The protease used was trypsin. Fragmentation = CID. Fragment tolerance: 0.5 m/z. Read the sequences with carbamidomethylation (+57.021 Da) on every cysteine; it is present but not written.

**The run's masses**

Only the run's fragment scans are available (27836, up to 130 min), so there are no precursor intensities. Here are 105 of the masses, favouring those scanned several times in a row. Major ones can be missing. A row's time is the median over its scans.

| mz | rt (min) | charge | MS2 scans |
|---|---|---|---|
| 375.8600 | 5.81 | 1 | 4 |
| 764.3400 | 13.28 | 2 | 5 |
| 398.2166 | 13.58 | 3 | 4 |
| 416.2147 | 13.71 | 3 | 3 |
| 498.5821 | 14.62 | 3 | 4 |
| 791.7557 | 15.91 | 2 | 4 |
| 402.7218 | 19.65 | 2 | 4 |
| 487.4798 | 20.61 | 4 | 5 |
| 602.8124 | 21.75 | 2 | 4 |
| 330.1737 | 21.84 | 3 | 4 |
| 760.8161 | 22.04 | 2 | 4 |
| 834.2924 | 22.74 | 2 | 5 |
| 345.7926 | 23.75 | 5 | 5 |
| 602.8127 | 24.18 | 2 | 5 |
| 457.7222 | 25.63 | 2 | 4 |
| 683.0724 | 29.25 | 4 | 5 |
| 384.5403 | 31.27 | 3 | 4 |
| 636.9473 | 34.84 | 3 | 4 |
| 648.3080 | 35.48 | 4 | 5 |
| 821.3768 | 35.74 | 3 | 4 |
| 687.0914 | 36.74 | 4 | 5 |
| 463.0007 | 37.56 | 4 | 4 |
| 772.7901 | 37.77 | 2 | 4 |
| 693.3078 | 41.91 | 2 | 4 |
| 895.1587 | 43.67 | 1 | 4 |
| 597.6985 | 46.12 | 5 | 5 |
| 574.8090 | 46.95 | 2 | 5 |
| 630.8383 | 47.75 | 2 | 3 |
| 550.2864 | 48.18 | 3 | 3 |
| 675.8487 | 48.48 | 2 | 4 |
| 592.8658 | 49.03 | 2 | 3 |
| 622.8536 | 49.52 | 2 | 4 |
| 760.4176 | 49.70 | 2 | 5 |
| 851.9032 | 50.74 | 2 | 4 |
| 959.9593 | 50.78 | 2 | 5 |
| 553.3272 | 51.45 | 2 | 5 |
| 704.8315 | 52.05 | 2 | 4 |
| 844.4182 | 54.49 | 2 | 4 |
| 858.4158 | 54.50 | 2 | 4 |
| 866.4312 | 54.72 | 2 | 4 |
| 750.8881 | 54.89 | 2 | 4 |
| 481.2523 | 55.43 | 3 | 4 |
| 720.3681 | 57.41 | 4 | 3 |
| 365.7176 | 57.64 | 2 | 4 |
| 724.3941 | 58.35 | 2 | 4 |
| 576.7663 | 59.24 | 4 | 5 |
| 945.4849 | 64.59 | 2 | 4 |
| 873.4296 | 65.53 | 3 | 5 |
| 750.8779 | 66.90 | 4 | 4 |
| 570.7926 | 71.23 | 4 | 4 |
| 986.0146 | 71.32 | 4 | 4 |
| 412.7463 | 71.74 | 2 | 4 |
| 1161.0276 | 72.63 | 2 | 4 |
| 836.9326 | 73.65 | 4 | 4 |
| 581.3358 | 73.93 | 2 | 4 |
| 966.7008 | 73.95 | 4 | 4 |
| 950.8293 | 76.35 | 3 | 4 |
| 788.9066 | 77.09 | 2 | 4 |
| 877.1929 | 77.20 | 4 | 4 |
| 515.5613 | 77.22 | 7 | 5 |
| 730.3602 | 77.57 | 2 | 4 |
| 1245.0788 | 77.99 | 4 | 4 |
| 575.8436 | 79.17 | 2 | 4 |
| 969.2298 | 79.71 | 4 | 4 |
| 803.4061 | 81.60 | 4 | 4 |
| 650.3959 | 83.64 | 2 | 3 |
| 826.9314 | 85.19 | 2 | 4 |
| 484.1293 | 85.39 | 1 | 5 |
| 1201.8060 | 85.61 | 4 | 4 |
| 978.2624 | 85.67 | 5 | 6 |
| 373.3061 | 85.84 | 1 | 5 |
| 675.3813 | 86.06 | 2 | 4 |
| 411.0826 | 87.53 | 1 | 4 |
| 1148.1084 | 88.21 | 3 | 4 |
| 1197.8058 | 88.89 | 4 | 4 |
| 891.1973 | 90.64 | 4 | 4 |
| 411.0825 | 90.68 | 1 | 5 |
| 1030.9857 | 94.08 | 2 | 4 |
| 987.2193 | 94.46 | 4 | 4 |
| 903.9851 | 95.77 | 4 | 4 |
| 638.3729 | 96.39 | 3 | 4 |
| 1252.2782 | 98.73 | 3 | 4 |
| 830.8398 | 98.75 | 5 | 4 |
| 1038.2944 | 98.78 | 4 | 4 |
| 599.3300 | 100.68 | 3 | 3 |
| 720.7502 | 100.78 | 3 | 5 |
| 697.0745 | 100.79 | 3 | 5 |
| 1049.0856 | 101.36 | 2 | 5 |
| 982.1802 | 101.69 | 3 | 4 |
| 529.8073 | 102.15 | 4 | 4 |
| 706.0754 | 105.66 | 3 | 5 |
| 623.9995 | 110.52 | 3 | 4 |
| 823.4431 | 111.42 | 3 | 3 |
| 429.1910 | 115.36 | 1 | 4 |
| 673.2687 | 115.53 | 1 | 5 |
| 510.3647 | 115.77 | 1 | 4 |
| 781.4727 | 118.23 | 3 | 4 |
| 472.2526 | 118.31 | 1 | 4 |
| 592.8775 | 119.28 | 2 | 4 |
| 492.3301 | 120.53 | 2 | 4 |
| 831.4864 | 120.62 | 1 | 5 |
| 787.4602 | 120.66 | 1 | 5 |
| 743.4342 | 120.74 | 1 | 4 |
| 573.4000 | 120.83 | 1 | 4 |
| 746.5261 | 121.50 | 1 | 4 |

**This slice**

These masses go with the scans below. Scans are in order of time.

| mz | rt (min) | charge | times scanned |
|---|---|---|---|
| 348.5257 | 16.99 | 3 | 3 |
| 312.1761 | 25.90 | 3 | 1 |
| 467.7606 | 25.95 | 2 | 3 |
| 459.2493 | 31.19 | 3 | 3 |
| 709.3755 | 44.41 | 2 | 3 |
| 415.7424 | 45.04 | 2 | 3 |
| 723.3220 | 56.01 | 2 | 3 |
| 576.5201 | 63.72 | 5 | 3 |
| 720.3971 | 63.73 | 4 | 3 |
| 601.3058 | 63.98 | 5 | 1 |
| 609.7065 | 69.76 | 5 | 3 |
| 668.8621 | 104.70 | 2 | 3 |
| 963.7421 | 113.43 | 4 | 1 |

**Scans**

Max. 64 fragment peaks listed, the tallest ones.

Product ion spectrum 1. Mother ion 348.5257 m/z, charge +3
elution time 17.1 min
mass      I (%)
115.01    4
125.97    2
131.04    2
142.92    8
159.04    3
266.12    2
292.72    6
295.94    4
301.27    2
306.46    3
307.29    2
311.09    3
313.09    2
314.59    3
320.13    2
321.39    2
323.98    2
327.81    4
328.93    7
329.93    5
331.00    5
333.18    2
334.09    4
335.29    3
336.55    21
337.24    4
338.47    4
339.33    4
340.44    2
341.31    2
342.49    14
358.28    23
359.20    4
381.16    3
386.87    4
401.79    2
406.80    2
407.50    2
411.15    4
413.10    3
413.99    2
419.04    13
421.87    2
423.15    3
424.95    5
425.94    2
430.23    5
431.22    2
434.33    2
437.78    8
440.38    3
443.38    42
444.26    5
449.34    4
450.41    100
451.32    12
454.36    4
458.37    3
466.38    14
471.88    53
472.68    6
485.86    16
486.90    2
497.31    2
Labelled peaks:
y2++ +HK	142.92
y3 +K[Acetyl]	454.36
y6++ +GGF	358.28
y8++ +GK[Acetyl]	471.88
y7++ or b5	443.38
Candidates:
- TGK[Acetyl]GGFK[Acetyl]HK: 0.90

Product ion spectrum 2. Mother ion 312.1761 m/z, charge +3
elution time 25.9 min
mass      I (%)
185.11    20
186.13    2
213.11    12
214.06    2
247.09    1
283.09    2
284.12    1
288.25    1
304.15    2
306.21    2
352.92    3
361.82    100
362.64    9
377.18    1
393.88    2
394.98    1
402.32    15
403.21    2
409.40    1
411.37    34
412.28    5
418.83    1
Labelled peaks:
y5++	361.82
y6++ +V	411.37
b2 +LV	213.11
a2	185.11
p-H2O+++	306.21
Candidates:
- LVFYQHK: 0.99

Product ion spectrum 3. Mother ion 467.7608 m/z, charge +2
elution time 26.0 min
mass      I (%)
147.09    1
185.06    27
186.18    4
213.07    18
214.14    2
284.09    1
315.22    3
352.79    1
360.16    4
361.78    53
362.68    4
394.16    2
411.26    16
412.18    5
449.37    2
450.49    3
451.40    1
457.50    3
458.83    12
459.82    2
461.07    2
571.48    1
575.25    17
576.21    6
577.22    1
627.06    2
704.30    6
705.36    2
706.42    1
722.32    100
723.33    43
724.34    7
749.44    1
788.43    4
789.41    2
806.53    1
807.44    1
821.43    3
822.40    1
Same neutral mass as scan 2, at another charge and at about the same time. Shared peaks include that scan's b2, y5++ and y6++.
Labelled peaks:
y1 +K	147.09
y2 +H	284.09
y3 +Q	412.18
y4 +Y	575.25
y5 +F	722.32
y5++	361.78
y6 +V	821.43
y6++	411.26
b2 +LV	213.07
b3 +F	360.16
b6 +YQH	788.43
y5-H2O	704.30
a2	185.06
p-H2O++	458.83
y4 M+1	576.21
y5 M+1	723.33
b6 M+1	789.41
y6 M+1	822.40
Candidates:
- LVFYQHK: 0.99

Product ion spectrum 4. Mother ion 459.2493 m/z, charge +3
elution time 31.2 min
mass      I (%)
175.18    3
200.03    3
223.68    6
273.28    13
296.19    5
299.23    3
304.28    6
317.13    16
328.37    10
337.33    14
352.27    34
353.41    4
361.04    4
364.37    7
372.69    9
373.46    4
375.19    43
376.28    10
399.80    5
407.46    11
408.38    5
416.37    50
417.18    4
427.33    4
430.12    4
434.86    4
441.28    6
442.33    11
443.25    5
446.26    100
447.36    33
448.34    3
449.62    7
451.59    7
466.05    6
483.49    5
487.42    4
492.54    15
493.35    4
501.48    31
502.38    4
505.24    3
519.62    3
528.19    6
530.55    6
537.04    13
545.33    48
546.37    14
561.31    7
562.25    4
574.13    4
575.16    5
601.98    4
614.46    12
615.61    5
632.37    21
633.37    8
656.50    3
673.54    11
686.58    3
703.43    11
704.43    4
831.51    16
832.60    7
Labelled peaks:
y1 +R	175.18
y2 +E	304.28
y3 +A	375.19
y4 +A	446.26
y5 +V	545.33
y5++	273.28
y6++ +Q	337.33
y7++ +A	372.69
b3 +KST	317.13
b5 +PF	561.31
b6 +A	632.37
b7 +A	703.43
b7++	352.27
b8 +Q	831.51
b8++	416.37
b10++ +VA	501.48
b11++ +A	537.04
y6-H2O++	328.37
b3-H2O	299.23
b8-H2O++	407.46
b10-H2O++	492.54
y3 M+1	376.28
y4 M+1	447.36
y5 M+1	546.37
b6 M+1	633.37
b7 M+1	704.43
b8 M+1	832.60
Candidates:
- KSTPFAAQVAAER: 0.99

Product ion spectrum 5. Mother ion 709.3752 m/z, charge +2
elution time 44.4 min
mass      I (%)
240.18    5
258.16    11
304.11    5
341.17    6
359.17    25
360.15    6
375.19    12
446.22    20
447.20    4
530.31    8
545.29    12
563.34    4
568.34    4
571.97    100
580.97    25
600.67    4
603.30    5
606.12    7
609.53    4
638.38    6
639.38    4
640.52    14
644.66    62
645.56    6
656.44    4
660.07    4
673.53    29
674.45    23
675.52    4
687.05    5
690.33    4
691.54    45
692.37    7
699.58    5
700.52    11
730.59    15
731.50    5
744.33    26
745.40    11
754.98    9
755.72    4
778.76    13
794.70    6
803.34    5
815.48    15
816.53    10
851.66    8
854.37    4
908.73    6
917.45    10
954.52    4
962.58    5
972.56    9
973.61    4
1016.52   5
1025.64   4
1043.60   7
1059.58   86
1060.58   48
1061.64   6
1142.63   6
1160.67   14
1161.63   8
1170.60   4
Against scan 4, this peptide measures about 42.01 Da heavier. The peaks in common include that scan's y2, y3, y4 and y5. Moved by the same mass: that scan's b3 to 359.17, b5 to 603.30.
Labelled peaks:
y2 +ER	304.11
y3 +A	375.19
y4 +A	446.22
y5 +V	545.29
y6 +Q	673.53
y7 +A	744.33
y8 +A	815.48
y9 +F	962.58
y10 +P	1059.58
y10++	530.31
y11 +T	1160.67
y11++	580.97
b2 +K[Acetyl]S	258.16
b3 +T	359.17
b5 +PF	603.30
b9	972.56
b10 +A	1043.60
y11-H2O	1142.63
y11-H2O++	571.97
b2-H2O	240.18
b3-H2O	341.17
b9-H2O	954.52
b10-H2O	1025.64
p-H2O++	700.52
b3 M+1	360.15
y4 M+1	447.20
y8 M+1	816.53
b9 M+1	973.61
y10 M+1	1060.58
y11 M+1	1161.63
Candidates:
- K[Acetyl]STPFAAQVAAER: 0.95

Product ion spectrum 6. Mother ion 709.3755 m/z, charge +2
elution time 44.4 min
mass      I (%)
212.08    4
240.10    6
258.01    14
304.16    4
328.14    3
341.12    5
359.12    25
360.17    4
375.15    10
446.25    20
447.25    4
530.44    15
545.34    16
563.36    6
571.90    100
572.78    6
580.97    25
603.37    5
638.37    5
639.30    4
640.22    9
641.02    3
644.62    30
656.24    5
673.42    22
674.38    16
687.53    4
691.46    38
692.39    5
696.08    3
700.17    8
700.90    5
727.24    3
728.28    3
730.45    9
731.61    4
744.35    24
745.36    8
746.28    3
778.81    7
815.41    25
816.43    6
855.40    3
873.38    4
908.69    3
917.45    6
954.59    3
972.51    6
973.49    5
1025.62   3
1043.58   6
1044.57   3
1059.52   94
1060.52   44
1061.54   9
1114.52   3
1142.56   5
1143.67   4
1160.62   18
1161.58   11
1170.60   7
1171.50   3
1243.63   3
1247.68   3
Same precursor as scan 5 and at about the same time. Recurring here: that scan's y5, y6, y7, y8, y10, y10++, y11 and y11++.
Labelled peaks:
y2 +ER	304.16
y3 +A	375.15
y4 +A	446.25
y5 +V	545.34
y6 +Q	673.42
y7 +A	744.35
y8 +A	815.41
y10 +PF	1059.52
y10++	530.44
y11 +T	1160.62
y11++	580.97
y12 +S	1247.68
b2 +K[Acetyl]S	258.01
b3 +T	359.12
b5 +PF	603.37
b8 +AAQ	873.38
b9 +V	972.51
b10 +A	1043.58
b11 +A	1114.52
b12 +E	1243.63
y11-H2O	1142.56
y11-H2O++	571.90
b2-H2O	240.10
b3-H2O	341.12
b8-H2O	855.40
b9-H2O	954.59
b10-H2O	1025.62
b3 M+1	360.17
y4 M+1	447.25
y8 M+1	816.43
b9 M+1	973.49
b10 M+1	1044.57
y10 M+1	1060.52
y11-H2O M+1	1143.67
y11 M+1	1161.58
Candidates:
- K[Acetyl]STPFAAQVAAER: 0.95

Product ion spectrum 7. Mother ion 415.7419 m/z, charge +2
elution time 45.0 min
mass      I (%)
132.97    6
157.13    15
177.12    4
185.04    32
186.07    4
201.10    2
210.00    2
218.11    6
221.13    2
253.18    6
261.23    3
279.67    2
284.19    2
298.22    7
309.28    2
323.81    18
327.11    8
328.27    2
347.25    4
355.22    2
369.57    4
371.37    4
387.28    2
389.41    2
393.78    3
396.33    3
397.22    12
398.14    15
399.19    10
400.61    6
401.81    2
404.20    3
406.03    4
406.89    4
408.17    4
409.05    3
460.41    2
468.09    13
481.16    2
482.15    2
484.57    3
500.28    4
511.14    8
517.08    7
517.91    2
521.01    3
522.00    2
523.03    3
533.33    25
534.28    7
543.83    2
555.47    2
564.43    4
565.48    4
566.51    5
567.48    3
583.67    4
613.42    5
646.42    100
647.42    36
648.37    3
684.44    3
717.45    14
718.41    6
Labelled peaks:
y2 +AK	218.11
y3 +E	347.25
y4 +W	533.33
y5 +L	646.42
y5++	323.81
y6 +A	717.45
b2 +LA	185.04
b3 +L	298.22
b5 +WE	613.42
b6 +A	684.44
a2	157.13
y4 M+1	534.28
y5 M+1	647.42
y6 M+1	718.41
Candidates:
- LALWEAK: 0.99

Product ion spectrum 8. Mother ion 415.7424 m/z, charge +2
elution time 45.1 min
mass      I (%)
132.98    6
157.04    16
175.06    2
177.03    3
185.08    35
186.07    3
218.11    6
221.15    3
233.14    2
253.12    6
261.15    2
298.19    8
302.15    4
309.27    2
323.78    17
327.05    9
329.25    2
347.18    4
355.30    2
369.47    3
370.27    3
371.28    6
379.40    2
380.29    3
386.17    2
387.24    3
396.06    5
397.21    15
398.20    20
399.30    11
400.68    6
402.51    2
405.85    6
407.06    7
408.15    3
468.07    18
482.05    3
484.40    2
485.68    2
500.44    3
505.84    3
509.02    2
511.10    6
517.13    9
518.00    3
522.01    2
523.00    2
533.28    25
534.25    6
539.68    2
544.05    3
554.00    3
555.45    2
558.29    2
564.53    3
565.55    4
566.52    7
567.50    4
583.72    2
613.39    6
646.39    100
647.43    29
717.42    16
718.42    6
Same precursor as scan 7 and at about the same time. The peaks in common include scan 7's b3, b5, y2, y3, y4, y5, y5++ and y6.
Labelled peaks:
y2 +AK	218.11
y3 +E	347.18
y4 +W	533.28
y5 +L	646.39
y5++	323.78
y6 +A	717.42
b2 +LA	185.08
b3 +L	298.19
b5 +WE	613.39
a2	157.04
y4 M+1	534.25
y5 M+1	647.43
y6 M+1	718.42
Candidates:
- LALWEAK: 0.98

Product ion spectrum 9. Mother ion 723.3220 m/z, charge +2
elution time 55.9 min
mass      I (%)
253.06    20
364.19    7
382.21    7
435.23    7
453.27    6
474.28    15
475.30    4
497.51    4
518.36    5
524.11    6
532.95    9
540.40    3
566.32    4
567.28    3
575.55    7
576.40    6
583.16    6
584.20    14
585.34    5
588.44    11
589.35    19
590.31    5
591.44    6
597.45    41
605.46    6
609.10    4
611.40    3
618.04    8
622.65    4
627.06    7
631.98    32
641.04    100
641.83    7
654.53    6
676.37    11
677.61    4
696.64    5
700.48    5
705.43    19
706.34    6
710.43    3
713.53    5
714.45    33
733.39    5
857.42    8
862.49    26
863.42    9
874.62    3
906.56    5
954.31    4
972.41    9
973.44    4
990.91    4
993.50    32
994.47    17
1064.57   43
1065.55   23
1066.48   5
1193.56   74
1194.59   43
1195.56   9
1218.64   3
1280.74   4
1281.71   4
Labelled peaks:
y2 +SF	253.06
y3 +E	382.21
y4 +A	453.27
y5 +M	584.20
y8 +SGE	857.42
y9 +D	972.41
y11 +FV	1218.64
b4	474.28
b5 +D	589.35
b6 +S	676.37
b7 +G	733.39
b8 +E	862.49
b9 +M	993.50
b10 +A	1064.57
b10++	532.95
b11 +E	1193.56
b11++	597.45
b12 +S	1280.74
b12++	641.04
y3-H2O	364.19
y4-H2O	435.23
y5-H2O	566.32
y9-H2O	954.31
b11-H2O++	588.44
b12-H2O++	631.98
a7	705.43
p-H2O++	714.45
b4 M+1	475.30
y5 M+1	585.34
b5 M+1	590.31
b8 M+1	863.42
y9 M+1	973.44
b9 M+1	994.47
b10 M+1	1065.55
b11 M+1	1194.59
Candidates:
- ARFVDSGEMAESF: 0.99

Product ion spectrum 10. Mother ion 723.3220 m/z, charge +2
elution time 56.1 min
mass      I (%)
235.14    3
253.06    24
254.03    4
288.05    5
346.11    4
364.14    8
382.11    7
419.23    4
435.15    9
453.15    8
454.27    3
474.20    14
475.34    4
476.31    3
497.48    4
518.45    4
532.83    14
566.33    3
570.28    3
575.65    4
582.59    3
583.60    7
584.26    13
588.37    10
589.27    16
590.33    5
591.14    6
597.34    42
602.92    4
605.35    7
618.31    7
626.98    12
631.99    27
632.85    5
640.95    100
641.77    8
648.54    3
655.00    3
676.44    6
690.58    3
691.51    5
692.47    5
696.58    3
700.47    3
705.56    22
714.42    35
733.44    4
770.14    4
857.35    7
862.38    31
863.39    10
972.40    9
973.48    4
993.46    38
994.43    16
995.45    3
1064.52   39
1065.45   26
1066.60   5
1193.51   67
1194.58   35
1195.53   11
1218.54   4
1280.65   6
The same precursor as scan 9 and at about the same time. The peaks in common include that scan's b12++, y2, y3, y4, y5, y8, y9 and y11.
Labelled peaks:
y2 +SF	253.06
y3 +E	382.11
y4 +A	453.15
y5 +M	584.26
y8 +SGE	857.35
y9 +D	972.40
y11 +FV	1218.54
b4	474.20
b5 +D	589.27
b6 +S	676.44
b7 +G	733.44
b8 +E	862.38
b9 +M	993.46
b10 +A	1064.52
b10++	532.83
b11 +E	1193.51
b11++	597.34
b12 +S	1280.65
b12++	640.95
y2-H2O	235.14
y3-H2O	364.14
y4-H2O	435.15
b11-H2O++	588.37
p-H2O++	714.42
y4 M+1	454.27
b4 M+1	475.34
b5 M+1	590.33
b8 M+1	863.39
y9 M+1	973.48
b9 M+1	994.43
b10 M+1	1065.45
b11 M+1	1194.58
Candidates:
- ARFVDSGEMAESF: 0.99

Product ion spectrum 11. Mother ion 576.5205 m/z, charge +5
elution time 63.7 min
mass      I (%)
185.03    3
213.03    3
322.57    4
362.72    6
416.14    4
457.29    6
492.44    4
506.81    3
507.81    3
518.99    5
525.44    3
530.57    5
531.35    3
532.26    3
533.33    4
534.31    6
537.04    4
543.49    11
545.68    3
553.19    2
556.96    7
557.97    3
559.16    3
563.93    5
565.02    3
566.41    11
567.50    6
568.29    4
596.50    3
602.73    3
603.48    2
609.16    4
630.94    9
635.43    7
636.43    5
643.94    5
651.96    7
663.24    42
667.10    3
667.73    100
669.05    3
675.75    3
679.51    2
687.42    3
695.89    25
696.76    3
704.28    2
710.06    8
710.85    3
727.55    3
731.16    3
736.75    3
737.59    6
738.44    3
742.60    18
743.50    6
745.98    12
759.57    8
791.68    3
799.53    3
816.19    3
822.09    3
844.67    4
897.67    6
Labelled peaks:
y9++	543.49
b2 +VI	213.03
b18+++	630.94
b21+++ +KTD	745.98
y6-NH3	742.60
b19-H2O+++	667.73
y6-NH3 M+1	743.50
Candidates:
- VIEEAKALAEHGIVFGEPKTDIDKIR: 0.99

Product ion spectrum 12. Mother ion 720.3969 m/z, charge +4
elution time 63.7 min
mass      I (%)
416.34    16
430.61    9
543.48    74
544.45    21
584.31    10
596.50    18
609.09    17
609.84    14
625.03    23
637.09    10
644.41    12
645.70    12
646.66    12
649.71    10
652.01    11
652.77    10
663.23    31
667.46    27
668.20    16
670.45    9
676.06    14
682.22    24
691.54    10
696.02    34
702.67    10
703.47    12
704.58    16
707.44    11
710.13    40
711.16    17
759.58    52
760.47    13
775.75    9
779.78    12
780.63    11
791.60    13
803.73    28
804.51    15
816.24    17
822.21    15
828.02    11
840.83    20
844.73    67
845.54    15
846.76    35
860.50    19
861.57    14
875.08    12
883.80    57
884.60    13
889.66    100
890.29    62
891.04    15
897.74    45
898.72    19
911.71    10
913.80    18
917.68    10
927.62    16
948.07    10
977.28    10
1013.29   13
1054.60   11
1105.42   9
Labelled peaks:
y3 +KIR	416.34
y5 +ID	644.41
y7 +TD	860.50
y9++ +PK	543.48
y12++ +FGE	710.13
y14++ +IV	816.24
y15++ +G	844.73
y18++ +AEH	1013.29
y20++ +AL	1105.42
y23+++ +EAK	846.76
y24+++ +E	889.66
b6	670.45
b10	1054.60
b11++ +H	596.50
b12++ +G	625.03
b17++	897.74
y6 or y13++	759.58
y7 M+1	861.57
Candidates:
- VIEEAKALAEHGIVFGEPKTDIDKIR: 0.99

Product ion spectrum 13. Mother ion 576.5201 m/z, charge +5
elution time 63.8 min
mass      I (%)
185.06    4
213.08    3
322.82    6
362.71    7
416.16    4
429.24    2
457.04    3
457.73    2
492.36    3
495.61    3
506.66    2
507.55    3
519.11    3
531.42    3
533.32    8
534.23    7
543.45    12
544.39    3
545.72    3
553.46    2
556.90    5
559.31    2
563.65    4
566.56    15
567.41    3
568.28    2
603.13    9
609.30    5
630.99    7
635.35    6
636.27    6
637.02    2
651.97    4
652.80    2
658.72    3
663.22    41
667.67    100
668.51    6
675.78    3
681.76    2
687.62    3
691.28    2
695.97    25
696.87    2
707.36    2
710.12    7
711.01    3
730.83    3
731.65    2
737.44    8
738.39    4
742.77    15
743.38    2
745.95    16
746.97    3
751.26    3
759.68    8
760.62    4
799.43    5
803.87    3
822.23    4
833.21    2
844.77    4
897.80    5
The same precursor as scan 11 and at about the same time. Shared peaks include that scan's b2, b21+++ and y9++.
Labelled peaks:
y4	531.42
y9++	543.45
b2 +VI	213.08
b21+++	745.95
y16-H2O+++	603.13
y13++ or y6	759.68
Candidates:
- VIEEAKALAEHGIVFGEPKTDIDKIR: 0.99

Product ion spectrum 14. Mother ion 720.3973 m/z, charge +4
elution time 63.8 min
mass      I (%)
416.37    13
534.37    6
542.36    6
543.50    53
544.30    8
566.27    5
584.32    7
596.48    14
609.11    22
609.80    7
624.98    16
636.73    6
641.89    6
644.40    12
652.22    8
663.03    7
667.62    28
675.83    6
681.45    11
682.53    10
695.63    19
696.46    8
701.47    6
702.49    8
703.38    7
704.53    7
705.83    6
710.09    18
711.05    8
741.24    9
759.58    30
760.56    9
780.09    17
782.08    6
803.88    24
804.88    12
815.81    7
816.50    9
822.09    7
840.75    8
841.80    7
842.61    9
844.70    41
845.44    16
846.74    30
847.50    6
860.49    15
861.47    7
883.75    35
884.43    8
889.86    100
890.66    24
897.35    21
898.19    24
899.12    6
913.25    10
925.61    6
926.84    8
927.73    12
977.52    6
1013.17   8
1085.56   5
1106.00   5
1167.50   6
The same precursor as scan 12 and at about the same time. Recurring here: that scan's y5, y7, y9++, y12++, y15++, y18++, y23+++ and y24+++.
Labelled peaks:
y3 +KIR	416.37
y5 +ID	644.40
y7 +TD	860.49
y9 +PK	1085.56
y9++	543.50
y12++ +FGE	710.09
y15++ +GIV	844.70
y16++ +H	913.25
y17++ +E	977.52
y18++ +A	1013.17
y21+++ +KAL	780.09
y23+++ +EA	846.74
y24+++ +E	889.86
b5	542.36
b9	925.61
b11++ +EH	596.48
b12++ +G	624.98
b13++ +I	681.45
y17+++ or b6-H2O	652.22
y6 or y13++	759.58
y7 M+1	861.47
Candidates:
- VIEEAKALAEHGIVFGEPKTDIDKIR: 0.99

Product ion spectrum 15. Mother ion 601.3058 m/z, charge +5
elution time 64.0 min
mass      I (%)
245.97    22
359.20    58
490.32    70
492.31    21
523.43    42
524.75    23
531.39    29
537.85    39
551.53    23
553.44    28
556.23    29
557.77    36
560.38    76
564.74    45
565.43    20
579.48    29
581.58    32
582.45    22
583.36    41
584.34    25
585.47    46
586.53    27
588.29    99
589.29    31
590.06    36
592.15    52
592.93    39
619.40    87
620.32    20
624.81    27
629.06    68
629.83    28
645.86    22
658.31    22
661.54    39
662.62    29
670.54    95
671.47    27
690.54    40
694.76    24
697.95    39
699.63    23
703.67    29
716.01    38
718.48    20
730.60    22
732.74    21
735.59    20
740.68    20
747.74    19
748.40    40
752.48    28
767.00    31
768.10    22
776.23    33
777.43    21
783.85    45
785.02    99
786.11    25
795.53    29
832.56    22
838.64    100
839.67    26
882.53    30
Labelled peaks:
y3 +IAR	359.20
y4 +M	490.32
y5 +E	619.40
y6 +E	748.40
y13++	747.74
y14++ +G	776.23
y15++ +I	832.56
y19+++	699.63
b11++	670.54
b14++ +IGG	783.85
b19+++	703.67
b22+++ +FEE	838.64
y4++ or y2	245.97
b6-H2O or b20+++	752.48
y5 M+1	620.32
Candidates:
- TDKVYYHHTGHIGGIKQATFEEMIAR: 0.99

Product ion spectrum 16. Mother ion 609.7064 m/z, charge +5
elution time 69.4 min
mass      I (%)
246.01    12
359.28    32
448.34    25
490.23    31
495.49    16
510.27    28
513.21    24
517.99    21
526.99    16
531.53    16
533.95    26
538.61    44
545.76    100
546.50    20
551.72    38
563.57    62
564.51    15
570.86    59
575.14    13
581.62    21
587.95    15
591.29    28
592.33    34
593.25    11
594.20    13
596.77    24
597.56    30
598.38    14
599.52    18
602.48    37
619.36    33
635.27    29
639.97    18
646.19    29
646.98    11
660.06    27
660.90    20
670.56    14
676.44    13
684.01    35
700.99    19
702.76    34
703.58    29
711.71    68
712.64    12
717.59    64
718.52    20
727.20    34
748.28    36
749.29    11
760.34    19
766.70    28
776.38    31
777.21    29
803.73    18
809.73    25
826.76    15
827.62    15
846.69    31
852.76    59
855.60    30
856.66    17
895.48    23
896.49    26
Labelled peaks:
y2 +AR	246.01
y3 +I	359.28
y4 +M	490.23
y5 +E	619.36
y6 +E	748.28
y7 +F	895.48
y7++	448.34
b11++	670.56
b19+++	717.59
y6 M+1	749.29
Candidates:
- TDKVYYHHTGHIGGIK[Acetyl]QATFEEMIAR: 0.50
- TDK[Acetyl]VYYHHTGHIGGIKQATFEEMIAR: 0.40

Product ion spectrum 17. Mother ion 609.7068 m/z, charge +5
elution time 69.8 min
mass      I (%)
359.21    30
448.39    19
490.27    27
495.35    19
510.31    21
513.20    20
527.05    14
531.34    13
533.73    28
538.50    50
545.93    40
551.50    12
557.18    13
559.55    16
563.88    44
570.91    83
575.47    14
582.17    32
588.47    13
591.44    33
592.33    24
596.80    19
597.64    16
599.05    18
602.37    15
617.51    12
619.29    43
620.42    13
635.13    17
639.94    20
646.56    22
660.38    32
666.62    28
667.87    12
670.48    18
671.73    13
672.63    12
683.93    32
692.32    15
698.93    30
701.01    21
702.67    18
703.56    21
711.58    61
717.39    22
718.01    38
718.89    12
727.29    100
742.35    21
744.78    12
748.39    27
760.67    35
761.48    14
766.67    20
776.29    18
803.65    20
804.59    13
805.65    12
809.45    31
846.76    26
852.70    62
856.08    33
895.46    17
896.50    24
Labelled peaks:
y3 +IAR	359.21
y4 +M	490.27
y5 +E	619.29
y6 +E	748.39
y7 +F	895.46
b11++	670.48
b17+++	660.38
b21+++	809.45
y5 M+1	620.42
Candidates:
- TDKVYYHHTGHIGGIK[Acetyl]QATFEEMIAR: 0.45
- TDK[Acetyl]VYYHHTGHIGGIKQATFEEMIAR: 0.45

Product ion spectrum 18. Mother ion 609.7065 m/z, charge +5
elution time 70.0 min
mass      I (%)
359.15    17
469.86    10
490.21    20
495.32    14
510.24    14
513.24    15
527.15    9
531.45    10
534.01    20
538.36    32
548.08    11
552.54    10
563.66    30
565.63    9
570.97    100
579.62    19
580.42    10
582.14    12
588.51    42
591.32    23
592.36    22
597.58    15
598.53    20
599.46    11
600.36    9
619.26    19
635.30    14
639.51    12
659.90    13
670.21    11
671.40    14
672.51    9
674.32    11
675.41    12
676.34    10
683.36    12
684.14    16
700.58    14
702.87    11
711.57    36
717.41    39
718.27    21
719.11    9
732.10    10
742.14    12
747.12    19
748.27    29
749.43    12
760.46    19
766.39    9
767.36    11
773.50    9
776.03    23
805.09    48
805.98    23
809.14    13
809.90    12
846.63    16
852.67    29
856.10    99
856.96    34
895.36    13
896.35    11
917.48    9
Labelled peaks:
y3 +IAR	359.15
y4 +M	490.21
y5 +E	619.26
y6 +E	748.27
y7 +F	895.36
b19+++	717.41
y6 M+1	749.43
Candidates:
- TDKVYYHHTGHIGGIK[Acetyl]QATFEEMIAR: 0.45
- TDK[Acetyl]VYYHHTGHIGGIKQATFEEMIAR: 0.40
- something else: 0.15

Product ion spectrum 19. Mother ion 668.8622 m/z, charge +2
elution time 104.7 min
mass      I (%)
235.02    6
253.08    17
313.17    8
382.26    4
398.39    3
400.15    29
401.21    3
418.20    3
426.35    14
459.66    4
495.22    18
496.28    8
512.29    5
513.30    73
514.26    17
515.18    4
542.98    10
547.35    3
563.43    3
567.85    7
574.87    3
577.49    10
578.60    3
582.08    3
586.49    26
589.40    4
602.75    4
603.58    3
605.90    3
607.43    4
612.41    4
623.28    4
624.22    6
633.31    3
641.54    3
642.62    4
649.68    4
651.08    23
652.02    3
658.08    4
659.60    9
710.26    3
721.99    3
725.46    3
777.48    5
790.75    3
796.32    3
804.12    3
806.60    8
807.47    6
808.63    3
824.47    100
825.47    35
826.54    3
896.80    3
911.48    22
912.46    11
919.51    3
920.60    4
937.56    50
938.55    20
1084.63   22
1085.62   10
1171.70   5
Labelled peaks:
y2 +SF	253.08
y3 +F	400.15
y5 +VI	612.41
y7 +PD	824.47
y8 +S	911.48
b3 +IAQ	313.17
b4 +L	426.35
b7 +SPD	725.46
b9 +VI	937.56
b10 +F	1084.63
b11 +S	1171.70
y3-H2O	382.26
b9-H2O	919.51
b9-NH3	920.60
a4	398.39
y4-H2O or b5-H2O	495.22
y4 or b5	513.30
y3 M+1	401.21
y7 M+1	825.47
y8 M+1	912.46
b9 M+1	938.55
b10 M+1	1085.62
Candidates:
- IAQLSPDVIFSF: 0.99

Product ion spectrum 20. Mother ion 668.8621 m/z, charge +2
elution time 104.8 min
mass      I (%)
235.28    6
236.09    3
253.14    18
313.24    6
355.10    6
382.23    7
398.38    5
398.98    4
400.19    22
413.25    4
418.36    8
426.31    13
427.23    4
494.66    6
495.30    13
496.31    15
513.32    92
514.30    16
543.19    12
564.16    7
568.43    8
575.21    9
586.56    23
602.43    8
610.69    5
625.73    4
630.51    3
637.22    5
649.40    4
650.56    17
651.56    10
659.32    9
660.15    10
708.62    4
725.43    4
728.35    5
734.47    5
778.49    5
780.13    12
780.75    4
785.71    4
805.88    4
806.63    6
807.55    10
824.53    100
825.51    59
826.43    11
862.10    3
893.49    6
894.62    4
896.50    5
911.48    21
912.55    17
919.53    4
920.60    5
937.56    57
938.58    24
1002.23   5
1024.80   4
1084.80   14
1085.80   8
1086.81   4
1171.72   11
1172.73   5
Same precursor as scan 19 and at about the same time. Shared peaks include that scan's b3, b4, b7, b9, b11, y2, y3 and y8.
Labelled peaks:
y2 +SF	253.14
y3 +F	400.19
y8	911.48
b3 +IAQ	313.24
b4 +L	426.31
b7 +SPD	725.43
b9 +VI	937.56
b11 +FS	1171.72
y3-H2O	382.23
y8-H2O	893.49
b5-NH3	496.31
b8-NH3	807.55
b9-H2O	919.53
b9-NH3	920.60
a4	398.38
b5-H2O or y4-H2O	495.30
y4 or b5	513.32
y7 or b8	824.53
p-H2O++	660.15
b4 M+1	427.23
y8-H2O M+1	894.62
b9 M+1	938.58
b11 M+1	1172.73
Candidates:
- IAQLSPDVIFSF: 0.99

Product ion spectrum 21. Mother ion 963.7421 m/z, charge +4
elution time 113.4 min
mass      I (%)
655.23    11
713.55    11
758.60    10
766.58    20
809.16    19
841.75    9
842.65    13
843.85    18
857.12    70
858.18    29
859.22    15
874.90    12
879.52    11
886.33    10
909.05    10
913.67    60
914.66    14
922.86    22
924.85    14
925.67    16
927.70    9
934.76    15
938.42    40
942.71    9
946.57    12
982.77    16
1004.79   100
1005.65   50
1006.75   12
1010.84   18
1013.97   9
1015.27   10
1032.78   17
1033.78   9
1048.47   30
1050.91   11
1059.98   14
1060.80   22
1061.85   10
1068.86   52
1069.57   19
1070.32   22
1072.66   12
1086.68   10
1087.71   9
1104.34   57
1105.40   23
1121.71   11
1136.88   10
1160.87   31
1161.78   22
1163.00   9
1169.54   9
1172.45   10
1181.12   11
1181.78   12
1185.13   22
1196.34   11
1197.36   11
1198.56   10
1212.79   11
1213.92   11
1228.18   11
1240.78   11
Labelled peaks:
y17++	1004.79
y18++ +Q	1068.86
y19++ +A	1104.34
y20++ +L	1160.87
y21++ +A	1196.34
b14++	766.58
b17-H2O++	913.67
Candidates:
- NTNFEDAKVLAEQALAQPTTDELMTLVNKFIEEK with an M+1 precursor: 0.50
- something else: 0.50

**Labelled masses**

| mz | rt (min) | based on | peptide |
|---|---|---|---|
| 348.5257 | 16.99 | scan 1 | TGK[Acetyl]GGFK[Acetyl]HK |
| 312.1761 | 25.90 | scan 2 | LVFYQHK |
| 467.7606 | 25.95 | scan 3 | LVFYQHK |
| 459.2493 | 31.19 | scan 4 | KSTPFAAQVAAER |
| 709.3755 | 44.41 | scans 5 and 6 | K[Acetyl]STPFAAQVAAER |
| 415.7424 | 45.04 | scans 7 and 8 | LALWEAK |
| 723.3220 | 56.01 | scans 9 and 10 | ARFVDSGEMAESF |
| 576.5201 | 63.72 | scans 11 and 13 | VIEEAKALAEHGIVFGEPKTDIDKIR |
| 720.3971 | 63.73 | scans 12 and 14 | VIEEAKALAEHGIVFGEPKTDIDKIR |
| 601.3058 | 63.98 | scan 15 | TDKVYYHHTGHIGGIKQATFEEMIAR |
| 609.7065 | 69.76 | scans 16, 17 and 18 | TDKVYYHHTGHIGGIK[Acetyl]QATFEEMIAR (site uncertain) |
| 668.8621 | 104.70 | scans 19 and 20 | IAQLSPDVIFSF |
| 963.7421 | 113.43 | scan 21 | NTNFEDAKVLAEQALAQPTTDELMTLVNKFIEEK with an M+1 precursor (only a guess) |